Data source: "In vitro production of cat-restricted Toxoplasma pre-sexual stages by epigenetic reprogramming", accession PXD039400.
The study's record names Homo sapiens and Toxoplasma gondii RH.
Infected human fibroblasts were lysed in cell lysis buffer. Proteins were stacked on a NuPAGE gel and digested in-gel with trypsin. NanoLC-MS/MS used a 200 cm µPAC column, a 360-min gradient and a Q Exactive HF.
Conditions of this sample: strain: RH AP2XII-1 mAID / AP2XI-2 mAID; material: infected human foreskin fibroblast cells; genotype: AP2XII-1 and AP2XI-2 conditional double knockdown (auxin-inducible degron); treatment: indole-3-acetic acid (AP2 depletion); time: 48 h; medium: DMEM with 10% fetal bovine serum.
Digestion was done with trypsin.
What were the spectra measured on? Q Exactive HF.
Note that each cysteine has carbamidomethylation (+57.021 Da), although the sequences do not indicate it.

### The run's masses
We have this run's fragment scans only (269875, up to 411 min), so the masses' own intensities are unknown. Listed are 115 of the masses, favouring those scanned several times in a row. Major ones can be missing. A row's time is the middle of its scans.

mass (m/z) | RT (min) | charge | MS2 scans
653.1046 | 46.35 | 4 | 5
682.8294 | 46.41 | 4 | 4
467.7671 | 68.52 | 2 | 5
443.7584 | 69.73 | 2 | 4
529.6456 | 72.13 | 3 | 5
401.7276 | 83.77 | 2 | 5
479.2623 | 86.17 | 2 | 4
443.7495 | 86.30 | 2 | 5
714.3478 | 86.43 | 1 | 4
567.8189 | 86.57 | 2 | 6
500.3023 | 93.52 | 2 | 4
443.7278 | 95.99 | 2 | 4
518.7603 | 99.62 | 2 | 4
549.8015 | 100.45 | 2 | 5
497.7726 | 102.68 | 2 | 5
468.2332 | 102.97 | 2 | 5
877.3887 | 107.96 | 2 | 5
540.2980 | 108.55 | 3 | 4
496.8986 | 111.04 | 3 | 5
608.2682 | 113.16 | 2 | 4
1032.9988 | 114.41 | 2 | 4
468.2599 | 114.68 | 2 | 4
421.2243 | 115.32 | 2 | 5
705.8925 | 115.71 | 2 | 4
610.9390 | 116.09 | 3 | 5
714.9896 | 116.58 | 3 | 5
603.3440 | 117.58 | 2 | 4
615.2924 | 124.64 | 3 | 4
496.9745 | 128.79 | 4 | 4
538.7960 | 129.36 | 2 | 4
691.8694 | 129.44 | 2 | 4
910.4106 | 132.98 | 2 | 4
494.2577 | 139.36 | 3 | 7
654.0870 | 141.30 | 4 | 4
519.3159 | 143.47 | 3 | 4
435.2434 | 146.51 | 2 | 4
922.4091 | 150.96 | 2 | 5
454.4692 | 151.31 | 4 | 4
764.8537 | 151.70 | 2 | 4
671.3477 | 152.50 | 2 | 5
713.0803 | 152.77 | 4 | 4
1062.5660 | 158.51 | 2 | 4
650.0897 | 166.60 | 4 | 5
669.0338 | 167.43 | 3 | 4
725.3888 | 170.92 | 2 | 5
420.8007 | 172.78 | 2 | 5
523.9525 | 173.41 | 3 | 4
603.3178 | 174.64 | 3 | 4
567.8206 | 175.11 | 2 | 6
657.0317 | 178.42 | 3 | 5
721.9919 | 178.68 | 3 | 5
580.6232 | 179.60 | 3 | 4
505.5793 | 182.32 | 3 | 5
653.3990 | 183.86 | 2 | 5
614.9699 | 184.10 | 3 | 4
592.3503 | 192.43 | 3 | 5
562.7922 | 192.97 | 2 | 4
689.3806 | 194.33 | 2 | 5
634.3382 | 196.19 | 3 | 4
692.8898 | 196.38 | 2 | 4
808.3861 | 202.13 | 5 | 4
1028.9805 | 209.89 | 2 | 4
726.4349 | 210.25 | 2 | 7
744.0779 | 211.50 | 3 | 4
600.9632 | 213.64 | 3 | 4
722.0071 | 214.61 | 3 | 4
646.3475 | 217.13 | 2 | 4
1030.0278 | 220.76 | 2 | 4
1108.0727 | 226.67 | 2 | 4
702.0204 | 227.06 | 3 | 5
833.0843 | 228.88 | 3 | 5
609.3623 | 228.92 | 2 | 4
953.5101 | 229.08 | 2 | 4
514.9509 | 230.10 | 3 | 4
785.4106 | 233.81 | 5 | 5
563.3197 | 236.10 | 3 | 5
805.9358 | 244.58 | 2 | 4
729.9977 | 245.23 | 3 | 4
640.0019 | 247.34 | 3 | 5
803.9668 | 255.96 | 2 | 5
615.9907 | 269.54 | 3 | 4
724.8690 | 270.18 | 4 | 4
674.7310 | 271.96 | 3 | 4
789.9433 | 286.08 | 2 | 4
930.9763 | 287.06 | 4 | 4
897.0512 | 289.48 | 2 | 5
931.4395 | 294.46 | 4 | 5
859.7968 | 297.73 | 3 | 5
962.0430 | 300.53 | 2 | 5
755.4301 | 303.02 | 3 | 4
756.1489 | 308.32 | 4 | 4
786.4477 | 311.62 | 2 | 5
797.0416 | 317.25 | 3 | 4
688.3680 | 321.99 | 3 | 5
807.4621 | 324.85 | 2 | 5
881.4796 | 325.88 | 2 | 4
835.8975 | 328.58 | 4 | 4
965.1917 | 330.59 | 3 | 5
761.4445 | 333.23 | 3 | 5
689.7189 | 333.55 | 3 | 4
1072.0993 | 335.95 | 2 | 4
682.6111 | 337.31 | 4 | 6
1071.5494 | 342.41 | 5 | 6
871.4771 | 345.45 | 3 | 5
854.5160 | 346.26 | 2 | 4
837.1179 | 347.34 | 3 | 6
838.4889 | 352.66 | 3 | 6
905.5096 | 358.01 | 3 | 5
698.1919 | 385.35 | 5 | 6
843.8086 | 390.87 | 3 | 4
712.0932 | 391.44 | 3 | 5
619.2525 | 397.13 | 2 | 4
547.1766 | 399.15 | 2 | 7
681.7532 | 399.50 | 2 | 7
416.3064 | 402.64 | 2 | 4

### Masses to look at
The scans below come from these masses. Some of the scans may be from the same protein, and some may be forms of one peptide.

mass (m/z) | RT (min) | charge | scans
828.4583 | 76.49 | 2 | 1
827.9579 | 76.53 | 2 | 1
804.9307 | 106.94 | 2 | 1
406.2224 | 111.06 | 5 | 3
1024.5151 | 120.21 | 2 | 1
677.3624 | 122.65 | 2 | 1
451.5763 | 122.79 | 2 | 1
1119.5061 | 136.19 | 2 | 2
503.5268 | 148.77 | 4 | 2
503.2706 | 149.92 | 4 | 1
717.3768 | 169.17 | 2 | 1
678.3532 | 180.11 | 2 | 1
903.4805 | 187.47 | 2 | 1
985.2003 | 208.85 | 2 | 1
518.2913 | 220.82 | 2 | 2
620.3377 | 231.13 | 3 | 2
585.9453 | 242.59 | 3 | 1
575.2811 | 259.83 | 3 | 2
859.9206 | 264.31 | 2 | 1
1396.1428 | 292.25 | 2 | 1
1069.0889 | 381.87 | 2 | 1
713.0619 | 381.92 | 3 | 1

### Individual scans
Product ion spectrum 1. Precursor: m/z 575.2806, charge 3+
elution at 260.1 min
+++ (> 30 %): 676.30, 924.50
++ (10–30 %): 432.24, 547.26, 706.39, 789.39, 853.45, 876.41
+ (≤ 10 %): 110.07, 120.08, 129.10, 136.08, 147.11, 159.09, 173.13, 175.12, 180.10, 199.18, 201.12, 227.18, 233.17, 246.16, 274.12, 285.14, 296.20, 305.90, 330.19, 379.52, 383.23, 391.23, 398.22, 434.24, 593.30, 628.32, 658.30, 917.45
Fragment ions: y1 (175.12) | y2 (246.16) | y3 (432.24) | y4 (547.26) | y5 (676.30) | y6 (789.39) | y7 (876.41) | b3 (398.22) | y5-H2O (658.30) | b5-H2O (628.32) | b8-H2O (917.45) | a2 (233.17) | internal SL-CO (173.13) | internal SL (201.12) | internal FH (285.14) | imm. H (110.07) | imm. F (120.08) | imm. W (159.09)
Peptide: LFHFTMASLEDWAR, confident, 99%
Source protein: Exportin 7, putative (BN1205_053090, B9PYV2, Toxoplasma gondii)

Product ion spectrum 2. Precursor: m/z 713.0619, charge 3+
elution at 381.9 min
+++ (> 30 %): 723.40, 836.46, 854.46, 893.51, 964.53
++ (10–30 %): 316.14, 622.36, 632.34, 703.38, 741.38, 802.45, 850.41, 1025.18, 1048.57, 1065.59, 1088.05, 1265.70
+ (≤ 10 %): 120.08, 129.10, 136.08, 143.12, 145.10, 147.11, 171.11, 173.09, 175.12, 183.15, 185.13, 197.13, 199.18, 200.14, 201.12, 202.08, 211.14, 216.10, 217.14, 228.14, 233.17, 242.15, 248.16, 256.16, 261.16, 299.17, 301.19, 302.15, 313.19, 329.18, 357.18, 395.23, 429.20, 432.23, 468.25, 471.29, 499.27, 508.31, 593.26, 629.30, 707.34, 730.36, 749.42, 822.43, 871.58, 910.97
Fragment ions: y1 (147.11) | y2 (248.16) | y3 (395.23) | y4 (508.31) | y5 (622.36) | y6 (723.40) | y8 (893.51) | y9 (964.53) | y10 (1065.59) | b2 (202.08) | b4 (429.20) | b7 (741.38) | b8 (854.46) | y1-H2O (129.10) | y10-NH3 (1048.57) | y12-H2O (1265.70) | b8-H2O (836.46) | internal GL-CO (143.12) | internal AT-CO (145.10) | internal GL (171.11) | internal AT (173.09) | internal AL (185.13) | internal NL-CO (200.14) | internal TN (216.10) | internal NL (228.14) | internal LF-CO (233.17) | internal LQ (242.15) | internal LF (261.16) | internal LQA (313.19) | internal LTN (329.18) | imm. F (120.08)
Peptide: SNNLQALLFATAGLTNLFTK, confident, 99%
Source protein: Exportin 7, putative (BN1205_053090, B9PYV2, Toxoplasma gondii)

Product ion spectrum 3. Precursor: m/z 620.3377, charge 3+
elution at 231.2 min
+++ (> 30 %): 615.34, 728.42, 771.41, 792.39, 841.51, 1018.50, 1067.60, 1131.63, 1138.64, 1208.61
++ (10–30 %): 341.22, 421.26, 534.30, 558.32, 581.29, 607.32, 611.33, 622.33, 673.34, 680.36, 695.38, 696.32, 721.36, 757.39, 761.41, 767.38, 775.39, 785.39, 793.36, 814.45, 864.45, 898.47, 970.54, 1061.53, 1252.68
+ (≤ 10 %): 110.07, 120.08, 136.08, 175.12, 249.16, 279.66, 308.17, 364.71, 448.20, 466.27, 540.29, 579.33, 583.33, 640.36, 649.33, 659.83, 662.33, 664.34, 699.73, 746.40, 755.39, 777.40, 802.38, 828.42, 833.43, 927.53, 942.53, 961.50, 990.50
Fragment ions: y1 (175.12) | y3 (421.26) | y4 (558.32) | y4^2+ (279.66) | y5 (615.34) | y5^2+ (308.17) | y6 (728.42) | y6^2+ (364.71) | y7 (841.51) | y8 (970.54) | y9 (1067.60) | y9^2+ (534.30) | y10 (1138.64) | y11 (1252.68) | y12^2+ (695.38) | b6 (607.32) | b7 (721.36) | b8 (792.39) | b10 (1018.50) | a6 (579.33) | a10 (990.50) | imm. H (110.07) | imm. F (120.08)
Peptide: GADLLHNAPEILGHFVR, confident, 99%
Source protein: Exportin 7, putative (BN1205_053090, B9PYV2, Toxoplasma gondii)

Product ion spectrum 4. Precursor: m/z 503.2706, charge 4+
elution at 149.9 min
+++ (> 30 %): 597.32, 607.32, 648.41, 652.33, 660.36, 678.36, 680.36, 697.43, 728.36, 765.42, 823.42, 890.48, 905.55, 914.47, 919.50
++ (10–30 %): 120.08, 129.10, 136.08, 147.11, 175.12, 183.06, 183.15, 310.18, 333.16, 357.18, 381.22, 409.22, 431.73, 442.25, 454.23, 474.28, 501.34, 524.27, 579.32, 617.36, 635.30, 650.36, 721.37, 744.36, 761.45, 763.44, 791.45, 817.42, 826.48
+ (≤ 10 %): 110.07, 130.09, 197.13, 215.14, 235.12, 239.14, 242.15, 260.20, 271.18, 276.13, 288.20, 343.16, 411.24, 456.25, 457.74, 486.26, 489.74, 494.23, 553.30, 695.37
Fragment ions: y1 (175.12) | y3 (411.24) | y4 (597.32) | y5 (744.36) | y7^2+ (489.74) | b3 (381.22) | b5 (607.32) | b6 (678.36) | b7 (791.45) | b8 (919.50) | y5-CH4SO (680.36) | y6-CH4SO (817.42) | y7-CH4SO (914.47) | y7-CH4SO^2+ (457.74) | a2 (197.13) | a5 (579.32) | a6 (650.36) | a7 (763.44) | imm. H (110.07)
Peptide: (pyro)-QLRPEALQLPHM(ox)WHVR, confident, 99%
Source protein: Transmembrane protein (TGVEG_215980, B9Q0L6, Toxoplasma gondii)

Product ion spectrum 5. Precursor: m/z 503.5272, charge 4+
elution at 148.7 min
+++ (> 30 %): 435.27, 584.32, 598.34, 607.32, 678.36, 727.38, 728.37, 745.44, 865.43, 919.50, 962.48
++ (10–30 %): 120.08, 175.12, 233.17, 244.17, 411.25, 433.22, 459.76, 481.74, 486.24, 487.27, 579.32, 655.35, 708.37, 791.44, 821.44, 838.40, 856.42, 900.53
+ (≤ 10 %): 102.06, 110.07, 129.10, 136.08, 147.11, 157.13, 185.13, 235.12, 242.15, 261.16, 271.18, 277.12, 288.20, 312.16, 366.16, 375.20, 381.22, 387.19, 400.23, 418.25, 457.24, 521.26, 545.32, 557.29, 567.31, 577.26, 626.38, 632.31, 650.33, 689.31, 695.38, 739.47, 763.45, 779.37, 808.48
Fragment ions: y1 (175.12) | y3 (411.25) | y5 (728.37) | y6 (865.43) | y6^2+ (433.22) | y7 (962.48) | y7^2+ (481.74) | b2 (242.15) | b6 (695.38) | b7 (808.48) | b3-NH3 (381.22) | b5-NH3 (607.32) | b6-NH3 (678.36) | b7-NH3 (791.44) | b8-NH3 (919.50) | b8-H2O^2+ (459.76) | internal AL-CO (157.13) | internal AL (185.13) | internal PH (235.12) | internal PHM (366.16) | imm. E (102.06) | imm. H (110.07)
Peptide: QLRPEALQLPHMWHVR, confident, 99%
Source protein: Transmembrane protein (TGVEG_215980, B9Q0L6, Toxoplasma gondii)
Apparently also in the isolation window: TKGTDFEEYFLR [z=3] - y2 (288.20) | y3 (435.27) | y4 (598.34) | y5 (727.38) | y6 (856.42)

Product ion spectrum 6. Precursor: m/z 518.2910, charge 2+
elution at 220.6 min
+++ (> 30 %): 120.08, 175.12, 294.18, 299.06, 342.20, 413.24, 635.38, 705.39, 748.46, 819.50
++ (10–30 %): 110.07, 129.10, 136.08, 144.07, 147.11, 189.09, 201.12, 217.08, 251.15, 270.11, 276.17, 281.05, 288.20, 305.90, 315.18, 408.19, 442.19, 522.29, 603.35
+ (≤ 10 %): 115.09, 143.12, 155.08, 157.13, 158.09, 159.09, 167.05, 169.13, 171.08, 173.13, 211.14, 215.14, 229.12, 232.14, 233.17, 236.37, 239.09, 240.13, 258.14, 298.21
Fragment ions: y1 (147.11) | y2 (294.18) | y4 (522.29) | y5 (635.38) | y6 (748.46) | y7 (819.50) | b2 (217.08) | y1-H2O (129.10) | y2-H2O (276.17) | b3-H2O (270.11) | a2 (189.09) | internal LD-CO (201.12) | internal LD (229.12) | internal ALL (298.21) | internal LLD (342.20) | internal ALLD (413.24) | imm. F (120.08)
Peptide: DTALLDIFK, confident, 99%
Source protein: Exportin 7, putative (BN1205_053090, B9PYV2, Toxoplasma gondii)

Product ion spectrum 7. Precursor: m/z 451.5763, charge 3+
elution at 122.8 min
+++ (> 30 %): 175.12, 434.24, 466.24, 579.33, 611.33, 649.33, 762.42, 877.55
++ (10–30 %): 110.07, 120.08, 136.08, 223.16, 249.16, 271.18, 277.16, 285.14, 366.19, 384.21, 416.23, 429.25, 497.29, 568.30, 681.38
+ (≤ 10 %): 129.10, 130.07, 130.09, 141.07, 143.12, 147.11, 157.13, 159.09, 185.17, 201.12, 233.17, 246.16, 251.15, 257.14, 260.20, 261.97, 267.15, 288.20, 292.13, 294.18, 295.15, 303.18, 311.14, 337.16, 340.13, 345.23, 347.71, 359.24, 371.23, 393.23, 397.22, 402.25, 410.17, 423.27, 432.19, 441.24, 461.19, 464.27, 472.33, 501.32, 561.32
Fragment ions: y1 (175.12) | y2 (303.18) | y3 (466.24) | y4 (579.33) | b2 (285.14) | b3 (384.21) | b4 (497.29) | b5 (611.33) | y4-H2O (561.32) | b3-H2O (366.19) | a2 (257.14) | internal YL-CO (249.16) | internal YL (277.16) | internal YQ (292.13) | imm. H (110.07) | imm. F (120.08) | imm. Y (136.08)
Peptide: HFVLNYLYQR, confident, 99%
Source protein: Exportin 7, putative (BN1205_053090, B9PYV2, Toxoplasma gondii)

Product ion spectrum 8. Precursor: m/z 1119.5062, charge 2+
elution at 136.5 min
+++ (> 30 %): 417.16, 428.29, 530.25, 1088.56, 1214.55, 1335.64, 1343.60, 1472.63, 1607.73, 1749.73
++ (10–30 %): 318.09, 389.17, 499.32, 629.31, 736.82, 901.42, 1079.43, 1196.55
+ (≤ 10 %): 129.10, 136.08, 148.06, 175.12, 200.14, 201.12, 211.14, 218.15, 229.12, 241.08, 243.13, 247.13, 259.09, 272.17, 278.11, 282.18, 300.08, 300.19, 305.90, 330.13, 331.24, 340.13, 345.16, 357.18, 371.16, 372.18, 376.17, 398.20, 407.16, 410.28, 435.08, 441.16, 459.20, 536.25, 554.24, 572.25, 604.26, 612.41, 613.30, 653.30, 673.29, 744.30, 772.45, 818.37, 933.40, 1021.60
Fragment ions: y1 (148.06) | y2 (247.13) | y3 (376.17) | b3 (330.13) | b5 (572.25) | b10 (1214.55) | b11 (1343.60) | b12 (1472.63) | b12^2+ (736.82) | b13^2+ (818.37) | b14 (1749.73) | y2-H2O (229.12) | b4-H2O (441.16) | b5-H2O (554.24) | b6-H2O (653.30) | b10-H2O (1196.55) | internal EE-H2O (241.08) | internal EL (243.13) | internal EE (259.09) | internal YN (278.11) | internal NIE (357.18) | internal EYN (407.16) | imm. Y (136.08)
Peptide: EAEELVEREEEEYNIEVE, confident, 98%
Source protein: Transmembrane protein (TGVEG_215980, B9Q0L6, Toxoplasma gondii)

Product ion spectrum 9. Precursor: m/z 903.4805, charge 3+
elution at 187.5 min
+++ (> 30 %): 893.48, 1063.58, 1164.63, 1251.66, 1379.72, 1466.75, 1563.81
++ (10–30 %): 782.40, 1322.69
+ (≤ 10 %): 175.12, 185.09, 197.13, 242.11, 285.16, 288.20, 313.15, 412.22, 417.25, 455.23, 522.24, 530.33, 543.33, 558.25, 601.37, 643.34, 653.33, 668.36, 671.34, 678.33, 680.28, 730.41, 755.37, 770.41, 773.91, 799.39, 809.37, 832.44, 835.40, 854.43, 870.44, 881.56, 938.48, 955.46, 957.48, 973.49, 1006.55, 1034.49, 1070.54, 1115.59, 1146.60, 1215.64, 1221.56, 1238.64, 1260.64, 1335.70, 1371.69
Fragment ions: y1 (175.12) | y5 (653.33) | y13-H2O (1466.75) | y17-H2O^2+ (938.48) | b23-NH3^2+ (1215.64)
Peptide: RGTTLSAQPKPSAFGERLASYLDSR, possible, 55%; alternatively MGHRTLASTPALWASIPCPRSELR picked at isotope +1, unlikely, 20%; alternatively another sequence or form, unlikely, 25%

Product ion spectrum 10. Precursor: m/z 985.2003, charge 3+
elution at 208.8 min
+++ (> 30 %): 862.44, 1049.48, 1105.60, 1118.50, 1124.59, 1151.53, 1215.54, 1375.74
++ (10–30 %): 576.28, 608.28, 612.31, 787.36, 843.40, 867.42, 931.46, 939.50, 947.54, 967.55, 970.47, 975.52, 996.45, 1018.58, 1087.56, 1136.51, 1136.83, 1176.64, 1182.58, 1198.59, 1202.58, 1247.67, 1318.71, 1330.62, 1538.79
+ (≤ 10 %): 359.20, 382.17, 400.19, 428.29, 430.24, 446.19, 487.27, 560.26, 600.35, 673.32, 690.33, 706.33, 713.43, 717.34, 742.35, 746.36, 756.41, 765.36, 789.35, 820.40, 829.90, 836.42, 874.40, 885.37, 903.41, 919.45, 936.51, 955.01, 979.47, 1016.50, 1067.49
Fragment ions: nothing assigned
Peptide: no confident match
Seems to contain ions of: LSTEQFPVSSPLEYGAAASAPHLLQPSR [z=3] - y3 (359.20) | y4 (487.27) | y5 (600.35) | y6 (713.43) | y8 (947.54) | y9 (1018.58) | y14 (1375.74)

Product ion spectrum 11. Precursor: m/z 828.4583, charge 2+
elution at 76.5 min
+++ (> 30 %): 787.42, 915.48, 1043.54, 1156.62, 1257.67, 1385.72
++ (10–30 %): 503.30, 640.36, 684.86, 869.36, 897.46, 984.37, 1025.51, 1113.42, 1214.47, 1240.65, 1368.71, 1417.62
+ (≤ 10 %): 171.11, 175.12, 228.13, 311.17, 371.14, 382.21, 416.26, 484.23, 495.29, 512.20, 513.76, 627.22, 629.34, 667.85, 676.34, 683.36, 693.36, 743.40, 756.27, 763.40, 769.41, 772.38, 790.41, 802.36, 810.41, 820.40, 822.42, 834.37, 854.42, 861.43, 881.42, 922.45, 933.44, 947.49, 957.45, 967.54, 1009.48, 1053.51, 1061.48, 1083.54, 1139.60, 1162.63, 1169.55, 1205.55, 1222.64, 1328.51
Fragment ions: y1 (175.12) | y4 (416.26) | y5 (503.30) | y6 (640.36) | y7 (787.42) | y8 (915.48) | y9 (1043.54) | y10 (1156.62) | y11 (1257.67) | y11^2+ (629.34) | y12 (1385.72) | b2 (171.11) | y7-H2O (769.41) | y8-H2O (897.46) | y9-NH3^2+ (513.76) | y10-NH3 (1139.60) | y11-NH3 (1240.65) | y12-NH3 (1368.71) | y12-NH3^2+ (684.86) | internal VQ (228.13)
Peptide: VAVQTLQQFHSGAIR picked at isotope +1, confident, 99%
Source protein: Exportin 7, putative (BN1205_053090, B9PYV2, Toxoplasma gondii)

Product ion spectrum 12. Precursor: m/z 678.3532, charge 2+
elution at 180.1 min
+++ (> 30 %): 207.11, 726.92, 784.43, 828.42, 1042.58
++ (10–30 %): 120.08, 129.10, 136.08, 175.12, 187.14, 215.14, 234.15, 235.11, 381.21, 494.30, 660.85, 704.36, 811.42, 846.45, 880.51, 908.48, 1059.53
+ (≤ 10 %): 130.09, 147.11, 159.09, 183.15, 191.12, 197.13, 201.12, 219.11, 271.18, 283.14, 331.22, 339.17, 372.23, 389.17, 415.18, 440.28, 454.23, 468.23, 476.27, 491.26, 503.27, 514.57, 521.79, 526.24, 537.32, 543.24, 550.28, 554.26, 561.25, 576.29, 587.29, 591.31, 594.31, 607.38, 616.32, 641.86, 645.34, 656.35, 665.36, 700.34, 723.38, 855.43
Fragment ions: y1 (175.12) | y6 (656.35) | y7 (784.43) | y9^2+ (550.28) | b5 (700.34) | imm. W (159.09)
Peptide: KQEWQNRGGPR, possible, 55%; alternatively another sequence or form, possible, 45%
Source protein: Mob1/phocein family protein (BN1205_097250, A0A0F7VA58, Toxoplasma gondii), if the peptide is right

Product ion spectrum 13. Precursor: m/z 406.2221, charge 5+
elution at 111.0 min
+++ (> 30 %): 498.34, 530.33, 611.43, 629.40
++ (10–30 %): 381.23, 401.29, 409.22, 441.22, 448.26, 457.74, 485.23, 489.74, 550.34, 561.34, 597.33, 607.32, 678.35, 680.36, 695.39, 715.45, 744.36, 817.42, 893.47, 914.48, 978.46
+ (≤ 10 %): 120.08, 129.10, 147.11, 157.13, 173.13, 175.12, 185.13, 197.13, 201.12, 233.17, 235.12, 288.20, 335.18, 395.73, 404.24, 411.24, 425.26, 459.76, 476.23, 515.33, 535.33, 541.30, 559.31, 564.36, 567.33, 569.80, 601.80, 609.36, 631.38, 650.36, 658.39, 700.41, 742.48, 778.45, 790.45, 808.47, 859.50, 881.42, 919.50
Compared with scan 5, this peptide measures about 15.99 Da heavier. Recurring here: scan 5's b6, b7, y1 and y3. Moved by the same mass, divided by the ion's charge: that scan's y5 to 744.36, y6 to 881.42, y6^2+ to 441.22, y7 to 978.46, y7^2+ to 489.74.
Fragment ions: y1 (175.12) | y3 (411.24) | y4 (597.33) | y5 (744.36) | y6 (881.42) | y6^2+ (441.22) | y7 (978.46) | y7^2+ (489.74) | y14^2+ (893.47) | b6 (695.39) | b7 (808.47) | y5-CH4SO (680.36) | y6-CH4SO (817.42) | y6-CH4SO^2+ (409.22) | y7-CH4SO (914.48) | y7-CH4SO^2+ (457.74) | y9-NH3^2+ (601.80) | b3-NH3 (381.23) | b5-NH3 (607.32) | b6-NH3 (678.35) | b7-H2O (790.45) | b7-H2O^2+ (395.73) | b8-NH3 (919.50) | b8-H2O^2+ (459.76)
Peptide: QLRPEALQLPHM(ox)WHVR, confident, 99%
Source protein: Transmembrane protein (TGVEG_215980, B9Q0L6, Toxoplasma gondii)

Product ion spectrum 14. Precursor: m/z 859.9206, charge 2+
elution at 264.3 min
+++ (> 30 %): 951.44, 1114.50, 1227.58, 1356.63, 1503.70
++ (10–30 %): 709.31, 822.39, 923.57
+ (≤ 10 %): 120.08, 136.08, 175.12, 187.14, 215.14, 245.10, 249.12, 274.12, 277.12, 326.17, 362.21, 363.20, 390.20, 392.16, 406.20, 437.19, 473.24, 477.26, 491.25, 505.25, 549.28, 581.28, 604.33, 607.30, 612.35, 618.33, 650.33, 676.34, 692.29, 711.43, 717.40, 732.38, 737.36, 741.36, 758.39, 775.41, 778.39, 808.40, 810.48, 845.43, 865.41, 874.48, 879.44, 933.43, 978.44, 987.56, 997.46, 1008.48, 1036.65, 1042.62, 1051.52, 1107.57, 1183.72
Fragment ions: y1 (175.12) | y3 (363.20) | y4 (549.28) | y5 (709.31) | y6 (822.39) | y7 (951.44) | y8 (1114.50) | y9 (1227.58) | y10 (1356.63) | y11 (1503.70) | b2 (215.14) | b3 (362.21) | b4 (491.25) | b5 (604.33) | y5-NH3 (692.29) | y7-H2O (933.43) | b4-H2O (473.24) | a2 (187.14) | internal FE-CO (249.12) | internal LC (274.12) | internal FE (277.12) | internal LFE (390.20) | internal ELY (406.20) | imm. F (120.08) | imm. Y (136.08)
Peptide: TLFELYELCWTSR picked at isotope +1, confident, 99%
Source protein: Exportin 7, putative (BN1205_053090, B9PYV2, Toxoplasma gondii)

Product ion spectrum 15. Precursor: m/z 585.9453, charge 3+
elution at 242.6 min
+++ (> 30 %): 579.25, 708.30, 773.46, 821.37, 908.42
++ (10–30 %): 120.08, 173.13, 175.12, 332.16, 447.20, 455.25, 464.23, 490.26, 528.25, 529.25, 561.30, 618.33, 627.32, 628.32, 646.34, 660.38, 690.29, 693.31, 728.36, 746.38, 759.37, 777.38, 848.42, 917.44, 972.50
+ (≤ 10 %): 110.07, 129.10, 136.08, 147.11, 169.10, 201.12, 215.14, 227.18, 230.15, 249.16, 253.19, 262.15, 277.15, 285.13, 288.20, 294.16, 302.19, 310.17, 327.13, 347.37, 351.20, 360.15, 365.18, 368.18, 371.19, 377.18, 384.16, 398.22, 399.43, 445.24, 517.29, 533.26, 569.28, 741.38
Relative to scan 1, the neutral mass is about 31.99 Da heavier. Recurring here: that scan's b3 and y1. Moved by the same mass: that scan's y3 to 464.23, y4 to 579.25, y5 to 708.30, y6 to 821.37, y7 to 908.42.
Fragment ions: y1 (175.12) | y3 (464.23) | y4 (579.25) | y5 (708.30) | y6 (821.37) | y7 (908.42) | b3 (398.22) | b5 (646.34) | b6 (777.38) | b7 (848.42) | y3-NH3 (447.20) | y5-H2O (690.29) | b5-H2O (628.32) | b6-H2O (759.37) | b8-H2O (917.44) | internal SL-CO (173.13) | internal SL (201.12) | internal FH (285.13) | imm. H (110.07) | imm. F (120.08)
Peptide: LFHFTMASLEDW(diox)AR, probable, 90%
Source protein: Exportin 7, putative (BN1205_053090, B9PYV2, Toxoplasma gondii)

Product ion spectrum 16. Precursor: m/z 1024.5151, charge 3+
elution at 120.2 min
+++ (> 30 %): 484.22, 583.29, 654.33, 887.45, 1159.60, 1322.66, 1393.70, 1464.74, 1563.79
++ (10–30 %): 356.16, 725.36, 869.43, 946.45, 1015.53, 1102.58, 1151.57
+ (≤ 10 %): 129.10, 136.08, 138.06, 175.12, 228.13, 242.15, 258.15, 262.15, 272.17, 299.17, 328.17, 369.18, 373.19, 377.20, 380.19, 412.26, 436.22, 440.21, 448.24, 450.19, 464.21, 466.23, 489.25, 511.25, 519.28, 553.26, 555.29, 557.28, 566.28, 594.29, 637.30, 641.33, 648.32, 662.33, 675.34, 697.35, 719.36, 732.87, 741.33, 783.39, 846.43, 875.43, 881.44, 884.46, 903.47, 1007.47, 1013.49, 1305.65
Fragment ions: nothing assigned
Peptide: no confident match

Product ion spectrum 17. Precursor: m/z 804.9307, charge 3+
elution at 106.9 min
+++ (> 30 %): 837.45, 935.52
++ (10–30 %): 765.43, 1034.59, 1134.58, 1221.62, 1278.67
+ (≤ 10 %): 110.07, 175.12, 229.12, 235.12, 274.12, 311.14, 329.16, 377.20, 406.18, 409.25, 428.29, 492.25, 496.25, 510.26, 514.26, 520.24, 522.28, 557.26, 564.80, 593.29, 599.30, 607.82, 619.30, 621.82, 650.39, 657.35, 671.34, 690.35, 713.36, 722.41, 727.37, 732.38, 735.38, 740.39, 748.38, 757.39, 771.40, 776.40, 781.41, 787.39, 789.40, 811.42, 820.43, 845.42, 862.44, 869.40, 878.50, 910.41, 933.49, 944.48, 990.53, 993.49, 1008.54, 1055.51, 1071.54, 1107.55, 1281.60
Fragment ions: nothing assigned
Peptide: not identified
Seems to contain ions of: LDTGSTVGIDGALYVK [z=2] - b2 (229.12) | y3 (409.25) | y6 (650.39) | y8 (878.50) | y9 (935.52) | y10 (1034.59)

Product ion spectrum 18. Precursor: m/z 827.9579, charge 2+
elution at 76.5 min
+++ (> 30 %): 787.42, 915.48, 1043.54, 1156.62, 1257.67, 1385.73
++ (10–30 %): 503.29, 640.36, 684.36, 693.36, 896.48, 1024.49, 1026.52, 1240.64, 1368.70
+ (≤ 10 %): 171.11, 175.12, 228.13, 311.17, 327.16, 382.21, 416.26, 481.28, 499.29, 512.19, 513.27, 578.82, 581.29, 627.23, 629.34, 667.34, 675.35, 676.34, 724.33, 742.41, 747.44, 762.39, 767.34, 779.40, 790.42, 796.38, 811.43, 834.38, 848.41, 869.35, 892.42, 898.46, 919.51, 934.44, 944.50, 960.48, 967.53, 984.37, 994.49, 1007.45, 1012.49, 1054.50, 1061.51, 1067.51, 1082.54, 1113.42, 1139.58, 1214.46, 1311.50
Fragment ions: y1 (175.12) | y4 (416.26) | y5 (503.29) | y6 (640.36) | y7 (787.42) | y8 (915.48) | y9 (1043.54) | y10 (1156.62) | y10^2+ (578.82) | y11 (1257.67) | y11^2+ (629.34) | y12 (1385.73) | y12^2+ (693.36) | b2 (171.11) | b5 (499.29) | b13^2+ (684.36) | y8-NH3 (898.46) | y9-NH3 (1026.52) | y9-H2O^2+ (513.27) | y11-NH3 (1240.64) | y12-NH3 (1368.70) | b5-H2O (481.28) | internal VQ (228.13)
Peptide: VAVQTLQQFHSGAIR, confident, 99%
Source protein: Exportin 7, putative (BN1205_053090, B9PYV2, Toxoplasma gondii)

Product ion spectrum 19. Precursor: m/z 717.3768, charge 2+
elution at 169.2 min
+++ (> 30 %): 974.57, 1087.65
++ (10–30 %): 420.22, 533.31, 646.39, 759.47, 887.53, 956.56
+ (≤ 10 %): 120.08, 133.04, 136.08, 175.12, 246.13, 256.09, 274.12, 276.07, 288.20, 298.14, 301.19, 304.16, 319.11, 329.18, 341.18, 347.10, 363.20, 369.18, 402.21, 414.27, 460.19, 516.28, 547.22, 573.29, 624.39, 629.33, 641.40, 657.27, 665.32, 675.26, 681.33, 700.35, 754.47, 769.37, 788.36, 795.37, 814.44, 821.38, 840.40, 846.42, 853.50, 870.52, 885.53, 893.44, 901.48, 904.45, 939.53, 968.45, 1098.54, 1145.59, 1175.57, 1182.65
Fragment ions: y1 (175.12) | y3 (363.20) | y4 (420.22) | y5 (533.31) | y6 (646.39) | y7 (759.47) | y8 (887.53) | y9 (974.57) | y10 (1087.65) | b3 (347.10) | b4 (460.19) | b5 (547.22) | b7 (788.36) | y4-H2O (402.21) | y5-NH3 (516.28) | y9-H2O (956.56) | b6-H2O (657.27) | a3 (319.11) | internal CL-CO (246.13) | internal CL (274.12) | internal DC (276.07) | internal LSQ (329.18) | imm. C(cam) (133.04)
Peptide: ADCLSQLILGTSR, confident, 99%
Source protein: Exportin 7, putative (BN1205_053090, B9PYV2, Toxoplasma gondii)

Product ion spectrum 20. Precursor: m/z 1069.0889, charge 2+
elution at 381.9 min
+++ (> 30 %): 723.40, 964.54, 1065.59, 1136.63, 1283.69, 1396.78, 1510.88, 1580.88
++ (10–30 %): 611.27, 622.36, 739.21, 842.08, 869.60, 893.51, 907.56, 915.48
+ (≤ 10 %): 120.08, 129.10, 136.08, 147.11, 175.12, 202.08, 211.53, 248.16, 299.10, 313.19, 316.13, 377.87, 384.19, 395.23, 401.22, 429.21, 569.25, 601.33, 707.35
Same neutral mass as scan 2, at another charge and at about the same time. The peaks in common include scan 2's y1, y2, y3, y5, y6, y8, y9 and y10.
Fragment ions: y1 (147.11) | y2 (248.16) | y3 (395.23) | y5 (622.36) | y6 (723.40) | y8 (893.51) | y9 (964.54) | y10 (1065.59) | y11 (1136.63) | y12 (1283.69) | y13 (1396.78) | y15 (1580.88) | b2 (202.08) | b3 (316.13) | b4 (429.21) | y1-H2O (129.10) | b3-NH3 (299.10) | b6-NH3 (611.27) | a4 (401.22) | imm. F (120.08)
Peptide: SNNLQALLFATAGLTNLFTK, confident, 99%
Source protein: Exportin 7, putative (BN1205_053090, B9PYV2, Toxoplasma gondii)

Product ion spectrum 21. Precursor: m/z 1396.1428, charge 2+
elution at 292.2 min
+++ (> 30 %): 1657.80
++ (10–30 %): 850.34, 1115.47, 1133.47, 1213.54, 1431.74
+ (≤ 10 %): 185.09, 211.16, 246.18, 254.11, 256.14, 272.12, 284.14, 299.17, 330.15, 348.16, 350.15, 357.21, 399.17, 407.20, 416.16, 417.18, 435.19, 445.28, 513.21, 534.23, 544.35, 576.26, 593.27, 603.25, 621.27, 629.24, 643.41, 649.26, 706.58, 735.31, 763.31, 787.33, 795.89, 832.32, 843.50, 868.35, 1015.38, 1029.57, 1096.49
Fragment ions: y2 (246.18) | y4 (445.28) | y5 (544.35) | y6 (643.41) | y8 (843.50) | y9 (1029.57) | y15 (1657.80) | b2 (185.09) | b3 (272.12) | b4 (435.19) | b5 (621.27) | b6 (735.31) | b7 (850.34) | b9 (1133.47) | y3-NH3 (357.21) | b3-H2O (254.11) | b4-H2O (417.18) | b7-H2O (832.32) | b9-H2O (1115.47) | a5 (593.27) | internal PW-CO (256.14) | internal PW (284.14) | internal VAQ (299.17) | internal PSY-H2O (330.15) | internal PSY (348.16) | internal YW (350.15) | internal WND (416.16) | internal WNDP (513.21) | internal PETGED (629.24) | internal PSYWND (763.31)
Peptide: SPSYWNDPWPETGEDWAEVVAQVK picked at isotope +1, confident, 99%
Source protein: Transmembrane protein (TGVEG_215980, B9Q0L6, Toxoplasma gondii)

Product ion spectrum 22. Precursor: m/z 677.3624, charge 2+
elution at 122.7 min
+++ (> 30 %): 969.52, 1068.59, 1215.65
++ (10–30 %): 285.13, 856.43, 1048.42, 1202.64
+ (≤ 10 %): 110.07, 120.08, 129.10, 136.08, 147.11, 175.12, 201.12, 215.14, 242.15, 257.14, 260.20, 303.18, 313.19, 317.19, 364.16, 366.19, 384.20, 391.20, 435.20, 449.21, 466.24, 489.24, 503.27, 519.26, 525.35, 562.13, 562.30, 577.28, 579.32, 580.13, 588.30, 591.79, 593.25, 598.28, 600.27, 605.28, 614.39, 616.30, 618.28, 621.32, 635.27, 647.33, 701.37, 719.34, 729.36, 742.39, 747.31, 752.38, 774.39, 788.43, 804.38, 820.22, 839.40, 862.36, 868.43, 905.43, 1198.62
Fragment ions: y1 (175.12) | y2 (303.18) | y3 (466.24) | y4 (579.32) | y5 (742.39) | y6 (856.43) | y7 (969.52) | y8 (1068.59) | y9 (1215.65) | b2 (285.13) | b3 (384.20) | b6 (774.39) | y3-NH3 (449.21) | y4-NH3 (562.30) | y6-NH3 (839.40) | y9-NH3 (1198.62) | b3-H2O (366.19) | a2 (257.14) | imm. H (110.07) | imm. F (120.08) | imm. Y (136.08)
Peptide: HFVLNYLYQR picked at isotope +1, confident, 99%
Source protein: Exportin 7, putative (BN1205_053090, B9PYV2, Toxoplasma gondii)

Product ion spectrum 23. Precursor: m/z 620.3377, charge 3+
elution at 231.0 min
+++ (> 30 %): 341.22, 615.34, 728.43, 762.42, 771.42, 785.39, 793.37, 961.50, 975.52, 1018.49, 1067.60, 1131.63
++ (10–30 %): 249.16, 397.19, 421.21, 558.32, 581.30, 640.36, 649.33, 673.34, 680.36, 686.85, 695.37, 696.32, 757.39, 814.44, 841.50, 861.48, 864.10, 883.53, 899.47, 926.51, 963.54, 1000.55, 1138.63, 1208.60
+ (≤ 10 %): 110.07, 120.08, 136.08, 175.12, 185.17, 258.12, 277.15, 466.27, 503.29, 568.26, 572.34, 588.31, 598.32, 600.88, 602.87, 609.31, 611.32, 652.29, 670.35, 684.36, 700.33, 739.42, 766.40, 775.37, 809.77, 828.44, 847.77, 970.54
Same precursor as scan 3 and at about the same time. Recurring here: that scan's y4, y5, y6, y7, y8, y9, y10 and y12^2+.
Fragment ions: y1 (175.12) | y4 (558.32) | y5 (615.34) | y6 (728.43) | y7 (841.50) | y8 (970.54) | y9 (1067.60) | y10 (1138.63) | y12^2+ (695.37) | b10 (1018.49) | y5-NH3 (598.32) | y12-NH3^2+ (686.85) | b8-NH3 (775.37) | imm. H (110.07) | imm. F (120.08)
Peptide: GADLLHNAPEILGHFVR, confident, 99%
Source protein: Exportin 7, putative (BN1205_053090, B9PYV2, Toxoplasma gondii)

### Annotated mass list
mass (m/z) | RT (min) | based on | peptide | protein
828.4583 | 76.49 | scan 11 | VAVQTLQQFHSGAIR picked at isotope +1 | Exportin 7, putative (B9PYV2)
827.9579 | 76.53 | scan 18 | VAVQTLQQFHSGAIR | Exportin 7, putative (B9PYV2)
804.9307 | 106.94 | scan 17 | no label | -
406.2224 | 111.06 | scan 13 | QLRPEALQLPHM(ox)WHVR | Transmembrane protein (B9Q0L6)
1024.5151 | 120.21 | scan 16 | no label | -
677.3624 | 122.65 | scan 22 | HFVLNYLYQR picked at isotope +1 | Exportin 7, putative (B9PYV2)
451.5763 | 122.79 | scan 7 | HFVLNYLYQR | Exportin 7, putative (B9PYV2)
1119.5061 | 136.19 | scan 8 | EAEELVEREEEEYNIEVE | Transmembrane protein (B9Q0L6)
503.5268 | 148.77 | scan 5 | QLRPEALQLPHMWHVR | Transmembrane protein (B9Q0L6)
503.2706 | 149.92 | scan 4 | (pyro)-QLRPEALQLPHM(ox)WHVR | Transmembrane protein (B9Q0L6)
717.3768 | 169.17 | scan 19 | ADCLSQLILGTSR | Exportin 7, putative (B9PYV2)
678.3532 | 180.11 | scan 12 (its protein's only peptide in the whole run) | KQEWQNRGGPR (uncertain) | Mob1/phocein family protein (A0A0F7VA58), if the peptide is right (rests on one peptide)
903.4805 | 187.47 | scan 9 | RGTTLSAQPKPSAFGERLASYLDSR (uncertain) | -
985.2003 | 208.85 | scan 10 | no label | -
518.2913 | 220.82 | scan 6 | DTALLDIFK | Exportin 7, putative (B9PYV2)
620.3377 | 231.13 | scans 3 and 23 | GADLLHNAPEILGHFVR | Exportin 7, putative (B9PYV2)
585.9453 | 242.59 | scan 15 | LFHFTMASLEDW(diox)AR | Exportin 7, putative (B9PYV2)
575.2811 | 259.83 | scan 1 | LFHFTMASLEDWAR | Exportin 7, putative (B9PYV2)
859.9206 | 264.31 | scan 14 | TLFELYELCWTSR picked at isotope +1 | Exportin 7, putative (B9PYV2)
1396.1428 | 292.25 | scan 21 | SPSYWNDPWPETGEDWAEVVAQVK picked at isotope +1 | Transmembrane protein (B9Q0L6)
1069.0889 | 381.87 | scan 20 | SNNLQALLFATAGLTNLFTK | Exportin 7, putative (B9PYV2)
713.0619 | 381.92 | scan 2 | SNNLQALLFATAGLTNLFTK | Exportin 7, putative (B9PYV2)

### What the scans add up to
- Scans 1, 2, 3, 6, 7, 11, 14, 15, 18, 19, 20, 22 and 23: 8 peptides of Exportin 7, putative (BN1205_053090, B9PYV2, Toxoplasma gondii). These scans cover residues 54-73, 88-114, 182-205, 263-275, 352-364 and 410-423 of its 1147 residues.
- Scans 4, 5, 8, 13 and 21: 3 peptides of Transmembrane protein (TGVEG_215980, B9Q0L6, Toxoplasma gondii). These scans cover residues 64-87, 119-134 and 193-210 of its 210 residues.